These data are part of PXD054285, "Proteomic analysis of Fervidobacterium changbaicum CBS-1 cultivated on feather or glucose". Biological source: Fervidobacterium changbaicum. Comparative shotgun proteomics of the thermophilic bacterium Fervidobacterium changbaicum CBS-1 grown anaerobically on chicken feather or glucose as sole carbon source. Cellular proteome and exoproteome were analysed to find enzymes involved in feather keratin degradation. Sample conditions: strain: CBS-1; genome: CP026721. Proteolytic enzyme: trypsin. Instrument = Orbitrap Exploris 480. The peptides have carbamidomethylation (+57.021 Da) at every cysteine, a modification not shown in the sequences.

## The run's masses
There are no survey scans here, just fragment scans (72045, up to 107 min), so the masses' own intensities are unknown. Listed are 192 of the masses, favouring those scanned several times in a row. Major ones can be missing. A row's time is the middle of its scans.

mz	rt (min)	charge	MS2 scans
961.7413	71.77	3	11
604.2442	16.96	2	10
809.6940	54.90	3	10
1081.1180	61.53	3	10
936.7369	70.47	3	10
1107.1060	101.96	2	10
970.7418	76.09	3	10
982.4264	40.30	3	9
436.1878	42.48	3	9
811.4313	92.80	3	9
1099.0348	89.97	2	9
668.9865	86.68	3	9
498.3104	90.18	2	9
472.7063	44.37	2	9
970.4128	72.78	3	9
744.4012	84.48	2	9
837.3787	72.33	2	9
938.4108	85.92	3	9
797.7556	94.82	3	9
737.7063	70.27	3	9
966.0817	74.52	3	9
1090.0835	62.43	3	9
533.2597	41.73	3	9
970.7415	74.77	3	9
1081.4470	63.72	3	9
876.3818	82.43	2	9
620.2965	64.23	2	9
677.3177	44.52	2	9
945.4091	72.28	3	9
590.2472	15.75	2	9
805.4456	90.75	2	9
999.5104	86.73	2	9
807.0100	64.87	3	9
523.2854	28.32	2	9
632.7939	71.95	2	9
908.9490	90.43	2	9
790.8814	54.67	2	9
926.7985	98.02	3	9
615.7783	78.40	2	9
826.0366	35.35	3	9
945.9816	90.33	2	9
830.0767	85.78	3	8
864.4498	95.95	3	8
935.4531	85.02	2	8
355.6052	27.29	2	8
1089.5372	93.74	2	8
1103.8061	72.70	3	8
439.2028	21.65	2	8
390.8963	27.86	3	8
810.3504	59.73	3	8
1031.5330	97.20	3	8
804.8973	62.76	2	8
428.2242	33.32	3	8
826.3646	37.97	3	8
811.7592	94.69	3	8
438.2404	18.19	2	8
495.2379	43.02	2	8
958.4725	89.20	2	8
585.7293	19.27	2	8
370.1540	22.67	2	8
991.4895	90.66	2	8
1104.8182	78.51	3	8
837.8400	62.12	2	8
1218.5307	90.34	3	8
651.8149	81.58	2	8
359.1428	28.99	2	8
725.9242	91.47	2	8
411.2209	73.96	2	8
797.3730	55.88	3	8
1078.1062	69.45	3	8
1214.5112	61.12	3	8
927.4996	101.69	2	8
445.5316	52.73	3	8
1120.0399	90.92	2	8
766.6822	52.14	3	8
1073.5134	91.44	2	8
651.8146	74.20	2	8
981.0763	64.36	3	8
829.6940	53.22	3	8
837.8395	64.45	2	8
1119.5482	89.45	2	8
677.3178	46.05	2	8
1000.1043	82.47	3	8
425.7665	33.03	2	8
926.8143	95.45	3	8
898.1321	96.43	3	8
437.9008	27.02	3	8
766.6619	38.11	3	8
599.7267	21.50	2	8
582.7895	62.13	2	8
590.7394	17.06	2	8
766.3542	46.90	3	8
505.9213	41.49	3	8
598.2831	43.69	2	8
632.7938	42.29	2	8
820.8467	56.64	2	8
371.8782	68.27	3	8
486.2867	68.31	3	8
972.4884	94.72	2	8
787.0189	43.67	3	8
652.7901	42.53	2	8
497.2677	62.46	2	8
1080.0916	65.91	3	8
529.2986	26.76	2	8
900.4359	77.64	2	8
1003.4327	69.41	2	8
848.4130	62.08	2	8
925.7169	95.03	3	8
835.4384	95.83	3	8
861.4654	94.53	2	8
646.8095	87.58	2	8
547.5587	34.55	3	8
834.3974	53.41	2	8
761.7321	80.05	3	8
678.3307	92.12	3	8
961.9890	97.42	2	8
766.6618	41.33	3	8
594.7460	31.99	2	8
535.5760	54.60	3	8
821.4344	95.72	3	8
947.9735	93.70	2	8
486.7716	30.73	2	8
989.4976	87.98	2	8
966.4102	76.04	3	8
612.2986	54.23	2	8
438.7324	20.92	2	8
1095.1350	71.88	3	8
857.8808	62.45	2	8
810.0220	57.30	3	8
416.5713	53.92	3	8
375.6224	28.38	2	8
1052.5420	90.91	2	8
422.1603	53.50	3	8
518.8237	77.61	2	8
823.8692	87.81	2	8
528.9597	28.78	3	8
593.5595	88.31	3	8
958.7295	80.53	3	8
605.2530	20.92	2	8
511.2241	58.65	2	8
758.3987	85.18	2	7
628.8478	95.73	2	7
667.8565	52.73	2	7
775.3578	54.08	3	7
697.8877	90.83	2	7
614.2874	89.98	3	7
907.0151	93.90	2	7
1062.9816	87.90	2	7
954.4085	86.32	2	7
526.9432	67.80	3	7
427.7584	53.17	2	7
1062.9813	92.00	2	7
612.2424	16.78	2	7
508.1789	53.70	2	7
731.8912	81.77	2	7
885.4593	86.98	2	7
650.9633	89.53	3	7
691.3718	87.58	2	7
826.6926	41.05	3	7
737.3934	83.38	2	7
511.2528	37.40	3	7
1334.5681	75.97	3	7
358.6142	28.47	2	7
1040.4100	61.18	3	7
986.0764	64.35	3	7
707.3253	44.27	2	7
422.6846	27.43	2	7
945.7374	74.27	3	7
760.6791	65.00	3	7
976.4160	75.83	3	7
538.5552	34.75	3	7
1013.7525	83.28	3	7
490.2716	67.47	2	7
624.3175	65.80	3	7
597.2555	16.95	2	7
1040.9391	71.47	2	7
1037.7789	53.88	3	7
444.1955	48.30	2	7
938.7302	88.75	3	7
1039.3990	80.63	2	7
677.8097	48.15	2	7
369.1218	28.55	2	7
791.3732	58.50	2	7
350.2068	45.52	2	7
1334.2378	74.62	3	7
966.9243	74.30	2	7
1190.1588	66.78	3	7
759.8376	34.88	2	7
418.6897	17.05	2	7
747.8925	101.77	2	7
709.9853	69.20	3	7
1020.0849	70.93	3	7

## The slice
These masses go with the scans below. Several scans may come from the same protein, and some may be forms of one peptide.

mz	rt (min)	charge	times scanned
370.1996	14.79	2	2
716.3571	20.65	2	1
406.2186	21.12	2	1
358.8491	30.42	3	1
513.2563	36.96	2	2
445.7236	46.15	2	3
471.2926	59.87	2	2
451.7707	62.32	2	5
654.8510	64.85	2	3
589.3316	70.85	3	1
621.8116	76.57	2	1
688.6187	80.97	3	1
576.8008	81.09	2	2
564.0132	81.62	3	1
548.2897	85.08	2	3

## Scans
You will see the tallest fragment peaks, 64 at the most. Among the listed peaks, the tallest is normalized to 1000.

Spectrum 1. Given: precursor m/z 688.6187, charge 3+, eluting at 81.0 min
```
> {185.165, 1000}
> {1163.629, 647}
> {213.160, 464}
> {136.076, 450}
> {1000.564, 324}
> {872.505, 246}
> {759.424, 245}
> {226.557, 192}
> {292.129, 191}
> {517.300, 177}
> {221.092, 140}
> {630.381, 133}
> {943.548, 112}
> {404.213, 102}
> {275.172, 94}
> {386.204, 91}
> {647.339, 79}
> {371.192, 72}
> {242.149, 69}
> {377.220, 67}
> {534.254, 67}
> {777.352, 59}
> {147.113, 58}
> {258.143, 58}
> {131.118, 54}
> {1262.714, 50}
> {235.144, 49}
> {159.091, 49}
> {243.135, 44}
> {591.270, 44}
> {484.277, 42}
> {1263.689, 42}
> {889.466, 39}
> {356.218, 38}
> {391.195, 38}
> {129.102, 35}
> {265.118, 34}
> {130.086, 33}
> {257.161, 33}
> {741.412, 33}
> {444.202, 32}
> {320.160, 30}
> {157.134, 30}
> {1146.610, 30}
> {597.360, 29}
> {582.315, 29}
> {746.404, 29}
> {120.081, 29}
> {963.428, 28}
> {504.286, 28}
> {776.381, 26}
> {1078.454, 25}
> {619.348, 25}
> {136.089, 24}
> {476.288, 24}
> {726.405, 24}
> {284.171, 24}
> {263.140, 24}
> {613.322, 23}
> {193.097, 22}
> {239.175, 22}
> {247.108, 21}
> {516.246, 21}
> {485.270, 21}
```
Match: LQEYECYDWWFCHK
Probability: 99%
From: Peroxiredoxin (CBS1_06530, A0AAE5XBZ0)
Fragment ions: Imm-F (120.08), y1-H2O (129.10), y1-NH3 (130.09), Imm-Y (136.08), y1 (147.11), Imm-W (159.09), b2 (242.15), y2 (284.17), b3 (371.19), y3 (444.20), b4-H2O (516.25), b4 (534.25), y4 (591.27), y5 (777.35), y6 (963.43), y7 (1078.45)
Probably mixed in: IVYGAIEILEQK (2+, m/z 688.40): b2 (213.16), y2 (275.17), y3 (404.21), y4 (517.30), y5 (630.38), b7 (746.40), y6 (759.42), y7 (872.51), y8 (943.55), y9 (1000.56), y10 (1163.63)

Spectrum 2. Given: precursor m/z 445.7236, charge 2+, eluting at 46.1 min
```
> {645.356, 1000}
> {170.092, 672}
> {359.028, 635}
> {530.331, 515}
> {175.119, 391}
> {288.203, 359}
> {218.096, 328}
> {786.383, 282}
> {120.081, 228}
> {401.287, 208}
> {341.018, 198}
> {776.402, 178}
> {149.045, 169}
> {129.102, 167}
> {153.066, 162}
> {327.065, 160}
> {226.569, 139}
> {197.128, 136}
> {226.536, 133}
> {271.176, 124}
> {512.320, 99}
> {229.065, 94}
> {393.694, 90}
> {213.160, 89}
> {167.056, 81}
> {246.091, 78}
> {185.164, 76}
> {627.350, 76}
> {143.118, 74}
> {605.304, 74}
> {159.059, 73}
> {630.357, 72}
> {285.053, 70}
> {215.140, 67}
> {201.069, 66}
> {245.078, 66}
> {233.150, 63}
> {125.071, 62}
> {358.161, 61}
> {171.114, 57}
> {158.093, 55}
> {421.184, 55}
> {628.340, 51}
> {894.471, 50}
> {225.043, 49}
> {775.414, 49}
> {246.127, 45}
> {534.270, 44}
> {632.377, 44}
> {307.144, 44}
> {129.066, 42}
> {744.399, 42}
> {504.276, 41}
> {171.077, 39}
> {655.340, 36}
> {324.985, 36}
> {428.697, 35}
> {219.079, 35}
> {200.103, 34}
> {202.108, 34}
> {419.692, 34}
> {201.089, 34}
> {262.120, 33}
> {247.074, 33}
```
Match: NMDEILR
Probability: 99%
From: Peroxiredoxin (CBS1_06530, A0AAE5XBZ0)
Fragment ions: y1-NH3 (158.09), y1 (175.12), a2 (218.10), MD-CO internal (219.08), b2-NH3 (229.07), DE internal (245.08), b2 (246.09), MD internal (247.07), y2-NH3 (271.18), y2 (288.20), DEI internal (358.16), y3 (401.29), y4-H2O (512.32), y4 (530.33), y5-H2O (627.35), y5 (645.36), y6 (776.40)
Probably mixed in: LGLALNCK (2+, m/z 444.75): b2 (171.11), y2 (307.14), y3 (421.18), y4 (534.27), y5 (605.30), y7 (775.41)

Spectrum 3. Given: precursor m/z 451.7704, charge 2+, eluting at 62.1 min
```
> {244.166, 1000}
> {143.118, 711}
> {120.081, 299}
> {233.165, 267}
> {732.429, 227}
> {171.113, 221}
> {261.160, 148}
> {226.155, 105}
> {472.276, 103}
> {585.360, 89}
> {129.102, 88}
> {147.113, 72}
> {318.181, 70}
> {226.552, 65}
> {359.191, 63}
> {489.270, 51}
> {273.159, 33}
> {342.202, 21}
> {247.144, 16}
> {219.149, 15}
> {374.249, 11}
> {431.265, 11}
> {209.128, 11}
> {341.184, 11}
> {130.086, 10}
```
Match: AVFIIDPK
Probability: 99%
From: Peroxiredoxin (CBS1_06530, A0AAE5XBZ0)
Fragment ions: Imm-F (120.08), y1-H2O (129.10), y1-NH3 (130.09), a2 (143.12), y1 (147.11), b2 (171.11), VF-CO internal (219.15), y2-H2O (226.16), FI-CO internal (233.17), y2 (244.17), VF internal (247.14), FI internal (261.16), b3 (318.18), y3-H2O (341.18), IID internal (342.20), y3 (359.19), b4 (431.27), y4 (472.28), FIID internal (489.27), y5 (585.36), y6 (732.43)

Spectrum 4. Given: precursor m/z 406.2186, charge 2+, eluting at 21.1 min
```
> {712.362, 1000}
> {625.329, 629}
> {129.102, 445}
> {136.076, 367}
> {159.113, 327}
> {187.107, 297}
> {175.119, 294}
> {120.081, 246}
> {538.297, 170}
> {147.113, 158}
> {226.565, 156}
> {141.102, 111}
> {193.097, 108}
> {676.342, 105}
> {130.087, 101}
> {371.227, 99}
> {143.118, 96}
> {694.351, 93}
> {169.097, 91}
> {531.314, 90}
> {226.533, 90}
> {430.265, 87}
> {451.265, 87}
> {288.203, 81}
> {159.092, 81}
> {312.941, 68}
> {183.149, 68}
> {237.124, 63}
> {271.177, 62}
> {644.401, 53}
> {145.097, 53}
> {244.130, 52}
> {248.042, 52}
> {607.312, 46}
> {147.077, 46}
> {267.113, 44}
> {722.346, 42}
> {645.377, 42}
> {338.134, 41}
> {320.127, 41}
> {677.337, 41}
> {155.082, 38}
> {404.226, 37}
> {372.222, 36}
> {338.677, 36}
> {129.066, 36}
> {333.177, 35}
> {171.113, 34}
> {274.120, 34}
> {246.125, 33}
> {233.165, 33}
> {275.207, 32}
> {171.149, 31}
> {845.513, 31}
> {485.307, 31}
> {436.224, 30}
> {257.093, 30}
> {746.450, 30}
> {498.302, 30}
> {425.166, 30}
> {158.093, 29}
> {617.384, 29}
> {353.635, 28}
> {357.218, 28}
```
Match: VSSSYIR
Probability: 99%
From: Riboflavin biosynthesis protein (ribF, A0AAE5XDF6)
Fragment ions: Imm-Y (136.08), y1-NH3 (158.09), a2 (159.11), b2-H2O (169.10), y1 (175.12), b2 (187.11), y2-NH3 (271.18), y2 (288.20), SSY internal (338.13), SSSY internal (425.17), y3 (451.27), y4 (538.30), y5 (625.33), y6-H2O (694.35), y6 (712.36)

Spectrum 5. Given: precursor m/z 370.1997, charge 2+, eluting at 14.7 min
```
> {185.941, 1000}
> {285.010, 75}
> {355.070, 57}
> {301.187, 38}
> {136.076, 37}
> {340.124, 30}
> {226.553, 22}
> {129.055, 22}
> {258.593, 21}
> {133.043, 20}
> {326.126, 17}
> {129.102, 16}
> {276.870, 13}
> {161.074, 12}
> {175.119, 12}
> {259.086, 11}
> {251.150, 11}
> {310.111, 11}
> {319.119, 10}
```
Match: no peptide assigned

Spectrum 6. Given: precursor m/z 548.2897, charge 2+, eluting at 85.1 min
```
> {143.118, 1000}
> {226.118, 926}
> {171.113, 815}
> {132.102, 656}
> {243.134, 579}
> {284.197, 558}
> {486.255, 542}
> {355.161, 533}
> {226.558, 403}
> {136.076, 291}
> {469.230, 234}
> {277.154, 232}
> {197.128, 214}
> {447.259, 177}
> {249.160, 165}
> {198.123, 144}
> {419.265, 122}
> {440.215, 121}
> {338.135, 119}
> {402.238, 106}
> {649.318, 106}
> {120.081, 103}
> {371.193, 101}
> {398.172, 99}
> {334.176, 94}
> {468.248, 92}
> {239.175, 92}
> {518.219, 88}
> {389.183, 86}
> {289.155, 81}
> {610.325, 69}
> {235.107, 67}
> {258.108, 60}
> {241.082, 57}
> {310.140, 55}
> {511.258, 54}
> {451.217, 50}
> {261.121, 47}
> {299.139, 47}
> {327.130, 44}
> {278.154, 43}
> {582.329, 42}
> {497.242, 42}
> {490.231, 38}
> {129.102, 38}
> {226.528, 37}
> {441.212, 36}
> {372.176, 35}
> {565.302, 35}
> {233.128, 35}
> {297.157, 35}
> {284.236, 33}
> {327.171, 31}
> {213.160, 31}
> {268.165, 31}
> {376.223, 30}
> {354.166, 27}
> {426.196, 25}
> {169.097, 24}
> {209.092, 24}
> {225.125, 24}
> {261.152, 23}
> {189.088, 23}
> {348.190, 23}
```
Match: AVLYYPQEL
Probability: 98%
From: Peroxiredoxin (CBS1_06530, A0AAE5XBZ0)
Fragment ions: y1 (132.10), Imm-Y (136.08), a2 (143.12), b2 (171.11), PQ-CO internal (198.12), VL internal (213.16), PQ internal (226.12), YP-CO internal (233.13), y2-H2O (243.13), LY-CO internal (249.16), QE internal (258.11), YP internal (261.12), LY internal (277.15), b3 (284.20), PQE internal (355.16), y3-H2O (371.19), y3-NH3 (372.18), VLY internal (376.22), YPQ internal (389.18), a4 (419.27), LYY internal (440.22), b4 (447.26), y4-H2O (468.25), y4-NH3 (469.23), y4 (486.26), a5 (582.33), b5 (610.33), y5 (649.32)

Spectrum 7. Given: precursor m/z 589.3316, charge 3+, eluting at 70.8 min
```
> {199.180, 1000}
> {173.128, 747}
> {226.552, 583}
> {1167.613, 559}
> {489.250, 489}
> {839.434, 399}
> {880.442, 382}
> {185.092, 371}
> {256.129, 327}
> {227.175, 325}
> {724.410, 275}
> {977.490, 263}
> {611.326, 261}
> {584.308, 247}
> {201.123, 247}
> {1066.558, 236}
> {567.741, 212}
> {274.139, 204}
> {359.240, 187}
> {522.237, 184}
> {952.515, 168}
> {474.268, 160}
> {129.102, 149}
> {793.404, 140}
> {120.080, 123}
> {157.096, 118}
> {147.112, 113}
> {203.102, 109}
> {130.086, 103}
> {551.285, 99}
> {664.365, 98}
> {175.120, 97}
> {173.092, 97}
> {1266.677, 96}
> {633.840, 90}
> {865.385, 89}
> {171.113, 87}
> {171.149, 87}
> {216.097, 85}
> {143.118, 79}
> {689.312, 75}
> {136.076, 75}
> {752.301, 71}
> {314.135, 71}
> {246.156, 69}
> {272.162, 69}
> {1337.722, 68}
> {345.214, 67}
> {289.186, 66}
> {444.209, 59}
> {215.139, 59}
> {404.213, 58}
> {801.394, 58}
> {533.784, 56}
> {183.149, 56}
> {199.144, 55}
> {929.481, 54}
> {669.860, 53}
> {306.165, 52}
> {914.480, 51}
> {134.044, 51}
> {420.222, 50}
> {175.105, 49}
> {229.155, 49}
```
Match: IITTAVTNLDIHDIAR
Probability: 99%
From: RNA methyltransferase (CBS1_01375, A0ABX5QQ10)
Fragment ions: y1 (175.12), a2 (199.18), b2 (227.18), y2 (246.16), TTA-H2O internal (256.13), TAV internal (272.16), TTA internal (274.14), y5++ (306.17), y3 (359.24), y7++ (420.22), TNLD internal (444.21), y4 (474.27), y9++ (533.78), y10++ (584.31), y5 (611.33), y11++ (633.84), y6 (724.41), y7 (839.43), y8 (952.52), y9 (1066.56), y10 (1167.61), y11 (1266.68), y12 (1337.72)

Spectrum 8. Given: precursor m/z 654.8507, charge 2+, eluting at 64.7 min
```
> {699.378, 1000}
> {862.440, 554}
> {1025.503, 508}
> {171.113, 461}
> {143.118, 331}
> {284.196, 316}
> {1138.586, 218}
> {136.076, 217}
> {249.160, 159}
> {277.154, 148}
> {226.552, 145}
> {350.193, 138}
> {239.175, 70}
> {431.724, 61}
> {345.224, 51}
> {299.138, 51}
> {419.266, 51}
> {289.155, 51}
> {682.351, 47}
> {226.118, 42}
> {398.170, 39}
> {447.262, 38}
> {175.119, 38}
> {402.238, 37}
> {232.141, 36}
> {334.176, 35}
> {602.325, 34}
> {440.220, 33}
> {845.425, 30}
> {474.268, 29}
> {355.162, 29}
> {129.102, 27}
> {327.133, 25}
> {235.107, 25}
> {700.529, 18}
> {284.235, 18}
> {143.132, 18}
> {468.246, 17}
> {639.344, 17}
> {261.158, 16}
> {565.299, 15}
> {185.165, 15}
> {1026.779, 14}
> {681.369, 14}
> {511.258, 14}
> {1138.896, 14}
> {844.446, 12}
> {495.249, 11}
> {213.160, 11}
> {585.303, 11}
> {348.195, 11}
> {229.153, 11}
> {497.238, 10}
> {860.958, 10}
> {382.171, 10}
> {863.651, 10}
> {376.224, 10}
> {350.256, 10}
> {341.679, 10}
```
Against scan 6, this peptide measures about 213.12 Da heavier. The peaks in common include that scan's b2, b3 and b4. Shifted by that mass: scan 6's y1 to 345.22 (y3 here), y4 to 699.38 (y6 here), y5 to 862.44 (y7 here).
Match: AVLYYPQELGR
Probability: 99%
From: Peroxiredoxin (CBS1_06530, A0AAE5XBZ0)
Fragment ions: Imm-Y (136.08), a2 (143.12), b2 (171.11), y1 (175.12), VL-CO internal (185.17), VL internal (213.16), PQ internal (226.12), y2 (232.14), LY-CO internal (249.16), LY internal (277.15), b3 (284.20), YY-CO internal (299.14), YY internal (327.13), y6-NH3++ (341.68), y3 (345.22), y6++ (350.19), PQE internal (355.16), VLY internal (376.22), a4 (419.27), y7++ (431.72), LYY internal (440.22), b4 (447.26), PQEL internal (468.25), y4 (474.27), y5-NH3 (585.30), y5 (602.33), y6-H2O (681.37), y6-NH3 (682.35), y6 (699.38), y7 (862.44), y8 (1025.50), y9 (1138.59)

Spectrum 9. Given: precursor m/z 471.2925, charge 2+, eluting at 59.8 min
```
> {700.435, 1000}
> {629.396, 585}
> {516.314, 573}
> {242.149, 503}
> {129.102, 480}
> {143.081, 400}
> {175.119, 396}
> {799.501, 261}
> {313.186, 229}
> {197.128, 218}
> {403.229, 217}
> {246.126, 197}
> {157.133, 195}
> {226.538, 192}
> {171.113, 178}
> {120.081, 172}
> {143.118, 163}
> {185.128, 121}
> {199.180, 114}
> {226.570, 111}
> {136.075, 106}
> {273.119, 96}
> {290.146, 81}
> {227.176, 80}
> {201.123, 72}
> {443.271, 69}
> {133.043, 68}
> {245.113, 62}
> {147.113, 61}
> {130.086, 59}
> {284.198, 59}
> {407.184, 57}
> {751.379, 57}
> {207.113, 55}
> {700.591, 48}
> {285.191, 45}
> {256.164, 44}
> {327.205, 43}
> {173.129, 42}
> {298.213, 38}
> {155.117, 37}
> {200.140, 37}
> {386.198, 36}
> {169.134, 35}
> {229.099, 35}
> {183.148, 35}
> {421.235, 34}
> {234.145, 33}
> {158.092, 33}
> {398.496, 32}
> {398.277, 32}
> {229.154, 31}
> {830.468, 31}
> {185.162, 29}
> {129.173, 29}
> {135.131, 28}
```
Match: AAVAIILDR
Probability: 99%
From: RNA methyltransferase (CBS1_01375, A0ABX5QQ10)
Fragment ions: b2 (143.08), AV-CO internal (143.12), AI-CO internal (157.13), y1-NH3 (158.09), AV internal (171.11), y1 (175.12), AI internal (185.13), II-CO internal (199.18), II internal (227.18), b3 (242.15), y2-NH3 (273.12), VAI internal (284.20), a4 (285.19), y2 (290.15), AII internal (298.21), b4 (313.19), y3-NH3 (386.20), y3 (403.23), y4 (516.31), y5 (629.40), y6 (700.44), y7 (799.50)

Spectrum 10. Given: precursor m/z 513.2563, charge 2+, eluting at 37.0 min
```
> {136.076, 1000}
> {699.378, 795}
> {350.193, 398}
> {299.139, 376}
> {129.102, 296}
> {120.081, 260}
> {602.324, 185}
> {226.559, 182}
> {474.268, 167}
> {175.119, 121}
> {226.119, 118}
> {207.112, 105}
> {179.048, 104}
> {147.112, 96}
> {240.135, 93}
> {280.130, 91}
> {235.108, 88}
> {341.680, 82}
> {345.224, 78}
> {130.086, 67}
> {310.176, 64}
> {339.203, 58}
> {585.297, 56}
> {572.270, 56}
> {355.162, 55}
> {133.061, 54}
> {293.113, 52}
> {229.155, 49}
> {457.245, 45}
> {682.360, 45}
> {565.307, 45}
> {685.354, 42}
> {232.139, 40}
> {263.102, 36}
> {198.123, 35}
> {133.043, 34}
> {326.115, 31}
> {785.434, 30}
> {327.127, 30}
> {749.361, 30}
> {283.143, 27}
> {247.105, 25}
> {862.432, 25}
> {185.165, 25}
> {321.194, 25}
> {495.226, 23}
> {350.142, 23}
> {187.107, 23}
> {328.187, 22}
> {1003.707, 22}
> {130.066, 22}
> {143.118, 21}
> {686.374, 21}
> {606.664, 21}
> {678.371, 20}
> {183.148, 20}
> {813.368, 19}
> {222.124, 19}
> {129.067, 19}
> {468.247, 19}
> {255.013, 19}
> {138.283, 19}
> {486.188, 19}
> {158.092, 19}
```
Relative to scan 8, this peptide measures about 283.19 Da lighter. The peaks in common include scan 8's y1, y2, y3, y4, y5, y6, y6++ and y7.
Match: YYPQELGR
Probability: 99%
From: Peroxiredoxin (CBS1_06530, A0AAE5XBZ0)
Fragment ions: Imm-Y (136.08), y1-NH3 (158.09), y1 (175.12), PQ-CO internal (198.12), PQ internal (226.12), y2 (232.14), a2 (299.14), y6-NH3++ (341.68), y3 (345.22), y6++ (350.19), PQE internal (355.16), y4-NH3 (457.25), PQEL internal (468.25), y4 (474.27), y5-NH3 (585.30), y5 (602.32), y6-NH3 (682.36), y6 (699.38), y7 (862.43)

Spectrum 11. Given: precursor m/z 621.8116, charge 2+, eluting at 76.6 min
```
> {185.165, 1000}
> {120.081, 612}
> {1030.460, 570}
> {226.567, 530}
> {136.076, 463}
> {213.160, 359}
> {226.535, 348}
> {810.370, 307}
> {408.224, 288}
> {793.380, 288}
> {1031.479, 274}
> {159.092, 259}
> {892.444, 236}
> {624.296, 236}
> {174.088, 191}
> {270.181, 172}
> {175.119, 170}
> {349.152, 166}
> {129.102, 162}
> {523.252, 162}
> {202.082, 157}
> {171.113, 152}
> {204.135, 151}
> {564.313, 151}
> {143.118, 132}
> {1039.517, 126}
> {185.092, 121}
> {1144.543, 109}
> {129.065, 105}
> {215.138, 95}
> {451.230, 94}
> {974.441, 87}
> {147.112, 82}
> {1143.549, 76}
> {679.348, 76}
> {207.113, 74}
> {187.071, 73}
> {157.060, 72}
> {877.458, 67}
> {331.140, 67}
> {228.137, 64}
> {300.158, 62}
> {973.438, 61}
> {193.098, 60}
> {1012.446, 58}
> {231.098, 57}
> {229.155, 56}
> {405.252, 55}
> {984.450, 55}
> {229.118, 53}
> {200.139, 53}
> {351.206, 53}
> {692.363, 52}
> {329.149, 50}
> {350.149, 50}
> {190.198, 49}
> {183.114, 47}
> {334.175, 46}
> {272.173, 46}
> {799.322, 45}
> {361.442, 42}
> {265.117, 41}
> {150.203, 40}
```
Match: VLGYWTDGFGK
Probability: 99%
From: RNA methyltransferase (CBS1_01375, A0ABX5QQ10)
Fragment ions: Imm-F (120.08), y1-H2O (129.10), Imm-Y (136.08), LG-CO internal (143.12), y1 (147.11), Imm-W (159.09), LG internal (171.11), a2 (185.17), y2 (204.14), b2 (213.16), b3 (270.18), y3-NH3 (334.18), YW internal (350.15), y3 (351.21), y4 (408.22), y5 (523.25), y6 (624.30), y7 (810.37), y8 (973.44), y9-H2O (1012.45), y9 (1030.46), y10 (1143.55)

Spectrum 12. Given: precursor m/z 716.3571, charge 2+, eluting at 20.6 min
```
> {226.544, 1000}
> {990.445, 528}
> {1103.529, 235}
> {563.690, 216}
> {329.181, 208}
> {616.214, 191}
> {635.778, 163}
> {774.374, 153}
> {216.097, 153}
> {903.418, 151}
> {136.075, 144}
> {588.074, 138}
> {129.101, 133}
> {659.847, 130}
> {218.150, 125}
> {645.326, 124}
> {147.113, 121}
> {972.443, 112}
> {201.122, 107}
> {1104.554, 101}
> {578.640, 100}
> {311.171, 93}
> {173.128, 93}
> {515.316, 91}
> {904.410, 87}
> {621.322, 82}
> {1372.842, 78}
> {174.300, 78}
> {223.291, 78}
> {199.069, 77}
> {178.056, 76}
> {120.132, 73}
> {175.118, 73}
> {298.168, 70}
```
Match: LSQLSEENNAQAK
Probability: 99%
From: Riboflavin biosynthesis protein (ribF, A0AAE5XDF6)
Fragment ions: y1-H2O (129.10), y1 (147.11), a2 (173.13), b2 (201.12), y2 (218.15), b3-H2O (311.17), b3 (329.18), y6 (645.33), y7 (774.37), y8 (903.42), y9-H2O (972.44), y9 (990.45), y10 (1103.53)

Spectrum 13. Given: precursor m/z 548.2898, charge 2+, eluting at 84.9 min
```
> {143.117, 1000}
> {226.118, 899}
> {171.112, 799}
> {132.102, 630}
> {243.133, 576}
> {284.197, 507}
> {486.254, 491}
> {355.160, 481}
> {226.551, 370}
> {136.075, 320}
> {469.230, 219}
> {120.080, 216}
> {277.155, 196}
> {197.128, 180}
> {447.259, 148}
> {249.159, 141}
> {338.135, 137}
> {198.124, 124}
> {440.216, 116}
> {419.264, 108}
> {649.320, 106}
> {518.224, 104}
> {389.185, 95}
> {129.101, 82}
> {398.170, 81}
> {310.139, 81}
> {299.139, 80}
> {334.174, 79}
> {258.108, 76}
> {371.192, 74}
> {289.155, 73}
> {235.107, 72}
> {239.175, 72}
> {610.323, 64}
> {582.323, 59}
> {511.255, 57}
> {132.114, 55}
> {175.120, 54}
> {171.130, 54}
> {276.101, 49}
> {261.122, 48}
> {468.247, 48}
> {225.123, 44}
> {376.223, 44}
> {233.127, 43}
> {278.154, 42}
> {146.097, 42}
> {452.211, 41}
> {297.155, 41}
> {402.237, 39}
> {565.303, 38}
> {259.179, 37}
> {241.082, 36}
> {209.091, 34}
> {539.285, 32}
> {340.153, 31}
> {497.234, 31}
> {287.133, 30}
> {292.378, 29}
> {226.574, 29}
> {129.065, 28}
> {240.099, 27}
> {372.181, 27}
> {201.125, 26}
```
Same precursor as scan 6 and at about the same time. The peaks in common include scan 6's b2, b3, b4, b5, y1, y4 and y5.
Match: AVLYYPQEL
Probability: 98%
From: Peroxiredoxin (CBS1_06530, A0AAE5XBZ0)
Fragment ions: y1 (132.10), Imm-Y (136.08), a2 (143.12), b2 (171.11), PQ-CO internal (198.12), PQ internal (226.12), YP-CO internal (233.13), QE-H2O internal (240.10), y2-H2O (243.13), LY-CO internal (249.16), QE internal (258.11), YP internal (261.12), LY internal (277.16), b3 (284.20), PQE internal (355.16), y3-H2O (371.19), VLY internal (376.22), a4 (419.26), LYY internal (440.22), b4 (447.26), y4-H2O (468.25), y4-NH3 (469.23), y4 (486.25), YPQE internal (518.22), prec-H2O++ (539.29), b5 (610.32), y5 (649.32)

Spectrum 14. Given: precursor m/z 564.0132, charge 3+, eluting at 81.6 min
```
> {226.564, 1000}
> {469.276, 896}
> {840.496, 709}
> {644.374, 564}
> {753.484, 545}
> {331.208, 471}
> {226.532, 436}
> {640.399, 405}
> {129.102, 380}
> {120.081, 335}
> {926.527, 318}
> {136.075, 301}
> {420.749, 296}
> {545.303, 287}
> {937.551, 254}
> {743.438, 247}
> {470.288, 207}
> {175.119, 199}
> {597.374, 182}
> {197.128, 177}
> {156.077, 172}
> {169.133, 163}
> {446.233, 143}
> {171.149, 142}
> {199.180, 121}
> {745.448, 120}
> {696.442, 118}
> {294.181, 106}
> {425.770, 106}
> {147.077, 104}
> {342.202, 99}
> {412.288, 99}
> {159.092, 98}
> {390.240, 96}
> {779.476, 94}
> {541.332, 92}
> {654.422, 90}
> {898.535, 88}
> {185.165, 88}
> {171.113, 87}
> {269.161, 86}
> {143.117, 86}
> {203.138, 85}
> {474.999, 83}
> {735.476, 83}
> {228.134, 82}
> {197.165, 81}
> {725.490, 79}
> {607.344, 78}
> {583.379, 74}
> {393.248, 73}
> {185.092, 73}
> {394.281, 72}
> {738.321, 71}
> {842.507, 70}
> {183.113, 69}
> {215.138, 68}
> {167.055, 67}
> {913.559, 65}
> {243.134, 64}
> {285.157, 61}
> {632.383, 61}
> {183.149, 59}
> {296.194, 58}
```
Match: GLKLEVIPPVVVDGVR
Probability: 99%
From: Riboflavin biosynthesis protein (ribF, A0AAE5XDF6)
Fragment ions: a2 (143.12), PV-CO internal (169.13), b2 (171.11), y1 (175.12), PV internal (197.13), LE-CO internal (215.14), LE internal (243.13), PPV internal (294.18), PVV internal (296.19), y3 (331.21), LEV internal (342.20), PPVV internal (393.25), b4-H2O (394.28), b4 (412.29), y8++ (420.75), b8++ (425.77), y4 (446.23), y9++ (469.28), b5 (541.33), y5 (545.30), PPVVVD internal (607.34), b6 (640.40), y6 (644.37), a7 (725.49), b7-H2O (735.48), y7 (743.44), b7 (753.48), y8 (840.50), y9 (937.55)

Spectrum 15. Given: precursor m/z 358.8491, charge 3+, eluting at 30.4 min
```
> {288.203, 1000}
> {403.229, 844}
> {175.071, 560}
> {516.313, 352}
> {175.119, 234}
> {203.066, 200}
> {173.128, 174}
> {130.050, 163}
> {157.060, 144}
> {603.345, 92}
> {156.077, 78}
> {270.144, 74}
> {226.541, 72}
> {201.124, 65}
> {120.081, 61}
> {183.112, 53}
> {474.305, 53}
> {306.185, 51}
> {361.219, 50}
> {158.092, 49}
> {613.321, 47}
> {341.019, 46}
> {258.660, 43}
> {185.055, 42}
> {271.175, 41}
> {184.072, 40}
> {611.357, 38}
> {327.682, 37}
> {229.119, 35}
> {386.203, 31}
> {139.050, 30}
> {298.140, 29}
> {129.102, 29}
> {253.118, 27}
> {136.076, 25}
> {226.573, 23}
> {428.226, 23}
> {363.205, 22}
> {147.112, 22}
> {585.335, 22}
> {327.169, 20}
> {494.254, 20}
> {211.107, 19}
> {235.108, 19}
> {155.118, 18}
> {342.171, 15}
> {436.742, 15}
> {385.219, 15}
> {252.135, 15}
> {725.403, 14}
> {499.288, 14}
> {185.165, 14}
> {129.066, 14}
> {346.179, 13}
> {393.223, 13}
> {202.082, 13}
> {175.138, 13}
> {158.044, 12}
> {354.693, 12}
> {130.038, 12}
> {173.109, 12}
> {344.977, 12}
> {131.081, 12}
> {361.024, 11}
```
Match: SDFNHLSVR
Probability: 99%
From: RNA methyltransferase (CBS1_01375, A0ABX5QQ10)
Fragment ions: Imm-F (120.08), y1-NH3 (158.09), a2 (175.07), y1 (175.12), b2-H2O (185.06), b2 (203.07), y5++ (306.19), y6-NH3++ (354.69), y3 (361.22), y6++ (363.21), y7-NH3++ (428.23), y7++ (436.74), y4 (474.31), y8++ (494.25), y5 (611.36), y6 (725.40)

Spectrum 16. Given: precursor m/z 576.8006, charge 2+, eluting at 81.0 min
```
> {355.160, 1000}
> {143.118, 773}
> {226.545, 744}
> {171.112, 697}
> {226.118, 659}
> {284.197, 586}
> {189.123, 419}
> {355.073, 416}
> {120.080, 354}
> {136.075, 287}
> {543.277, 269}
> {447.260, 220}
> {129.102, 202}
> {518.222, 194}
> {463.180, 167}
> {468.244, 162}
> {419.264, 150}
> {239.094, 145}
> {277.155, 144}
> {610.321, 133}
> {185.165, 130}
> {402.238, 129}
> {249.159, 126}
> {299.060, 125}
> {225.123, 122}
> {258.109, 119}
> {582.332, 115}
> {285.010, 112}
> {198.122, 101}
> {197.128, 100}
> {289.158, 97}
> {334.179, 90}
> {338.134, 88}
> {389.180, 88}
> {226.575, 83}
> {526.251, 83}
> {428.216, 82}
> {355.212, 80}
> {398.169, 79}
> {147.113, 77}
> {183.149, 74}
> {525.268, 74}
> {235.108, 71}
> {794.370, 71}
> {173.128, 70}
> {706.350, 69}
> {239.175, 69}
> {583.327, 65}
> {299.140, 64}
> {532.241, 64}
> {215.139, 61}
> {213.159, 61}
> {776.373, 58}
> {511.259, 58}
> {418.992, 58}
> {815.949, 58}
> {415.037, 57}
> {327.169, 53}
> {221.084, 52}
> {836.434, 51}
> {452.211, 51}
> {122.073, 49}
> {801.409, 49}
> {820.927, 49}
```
Against scan 13, the neutral mass is about 57.02 Da heavier. The peaks in common include that scan's b2, b3, b4 and b5. Shifted by that mass: that scan's y1 to 189.12 (y2 here), y4 to 543.28 (y5 here).
Match: AVLYYPQELG
Probability: 98%
From: Peroxiredoxin (CBS1_06530, A0AAE5XBZ0)
Fragment ions: Imm-Y (136.08), a2 (143.12), b2 (171.11), y2 (189.12), b3 (284.20), PQE internal (355.16), YPQ internal (389.18), a4 (419.26), y4-H2O (428.22), b4 (447.26), PQEL internal (468.24), YPQE internal (518.22), y5-H2O (525.27), y5-NH3 (526.25), y5 (543.28), a5 (582.33), b5 (610.32)

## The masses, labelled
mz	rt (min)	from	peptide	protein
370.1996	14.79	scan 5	unlabelled	-
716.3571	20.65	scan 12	LSQLSEENNAQAK	ribF
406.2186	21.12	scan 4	VSSSYIR	ribF
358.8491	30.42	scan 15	SDFNHLSVR	RNA methyltransferase (A0ABX5QQ10)
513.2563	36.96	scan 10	YYPQELGR	Peroxiredoxin (A0AAE5XBZ0)
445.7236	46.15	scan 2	NMDEILR	Peroxiredoxin (A0AAE5XBZ0)
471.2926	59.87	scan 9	AAVAIILDR	RNA methyltransferase (A0ABX5QQ10)
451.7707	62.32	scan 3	AVFIIDPK	Peroxiredoxin (A0AAE5XBZ0)
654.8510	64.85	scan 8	AVLYYPQELGR	Peroxiredoxin (A0AAE5XBZ0)
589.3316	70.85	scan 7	IITTAVTNLDIHDIAR	RNA methyltransferase (A0ABX5QQ10)
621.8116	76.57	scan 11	VLGYWTDGFGK	RNA methyltransferase (A0ABX5QQ10)
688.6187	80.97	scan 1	LQEYECYDWWFCHK	Peroxiredoxin (A0AAE5XBZ0)
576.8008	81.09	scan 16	AVLYYPQELG	Peroxiredoxin (A0AAE5XBZ0)
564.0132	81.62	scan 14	GLKLEVIPPVVVDGVR	ribF
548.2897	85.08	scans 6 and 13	AVLYYPQEL	Peroxiredoxin (A0AAE5XBZ0)

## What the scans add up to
- Scans 1, 2, 3, 6, 8, 10, 13 and 16: 7 peptides of Peroxiredoxin (CBS1_06530, A0AAE5XBZ0). These scans cover residues 123-130, 135-152 and 196-209 of its 212 residues.
- Scans 4, 12 and 14: 3 peptides of Riboflavin biosynthesis protein (ribF, A0AAE5XDF6). These scans cover residues 31-43 and 132-154 of its 303 residues.
- Scans 7, 9, 11 and 15: 4 peptides of RNA methyltransferase (CBS1_01375, A0ABX5QQ10). These scans cover residues 21-36, 62-72 and 165-182 of its 194 residues.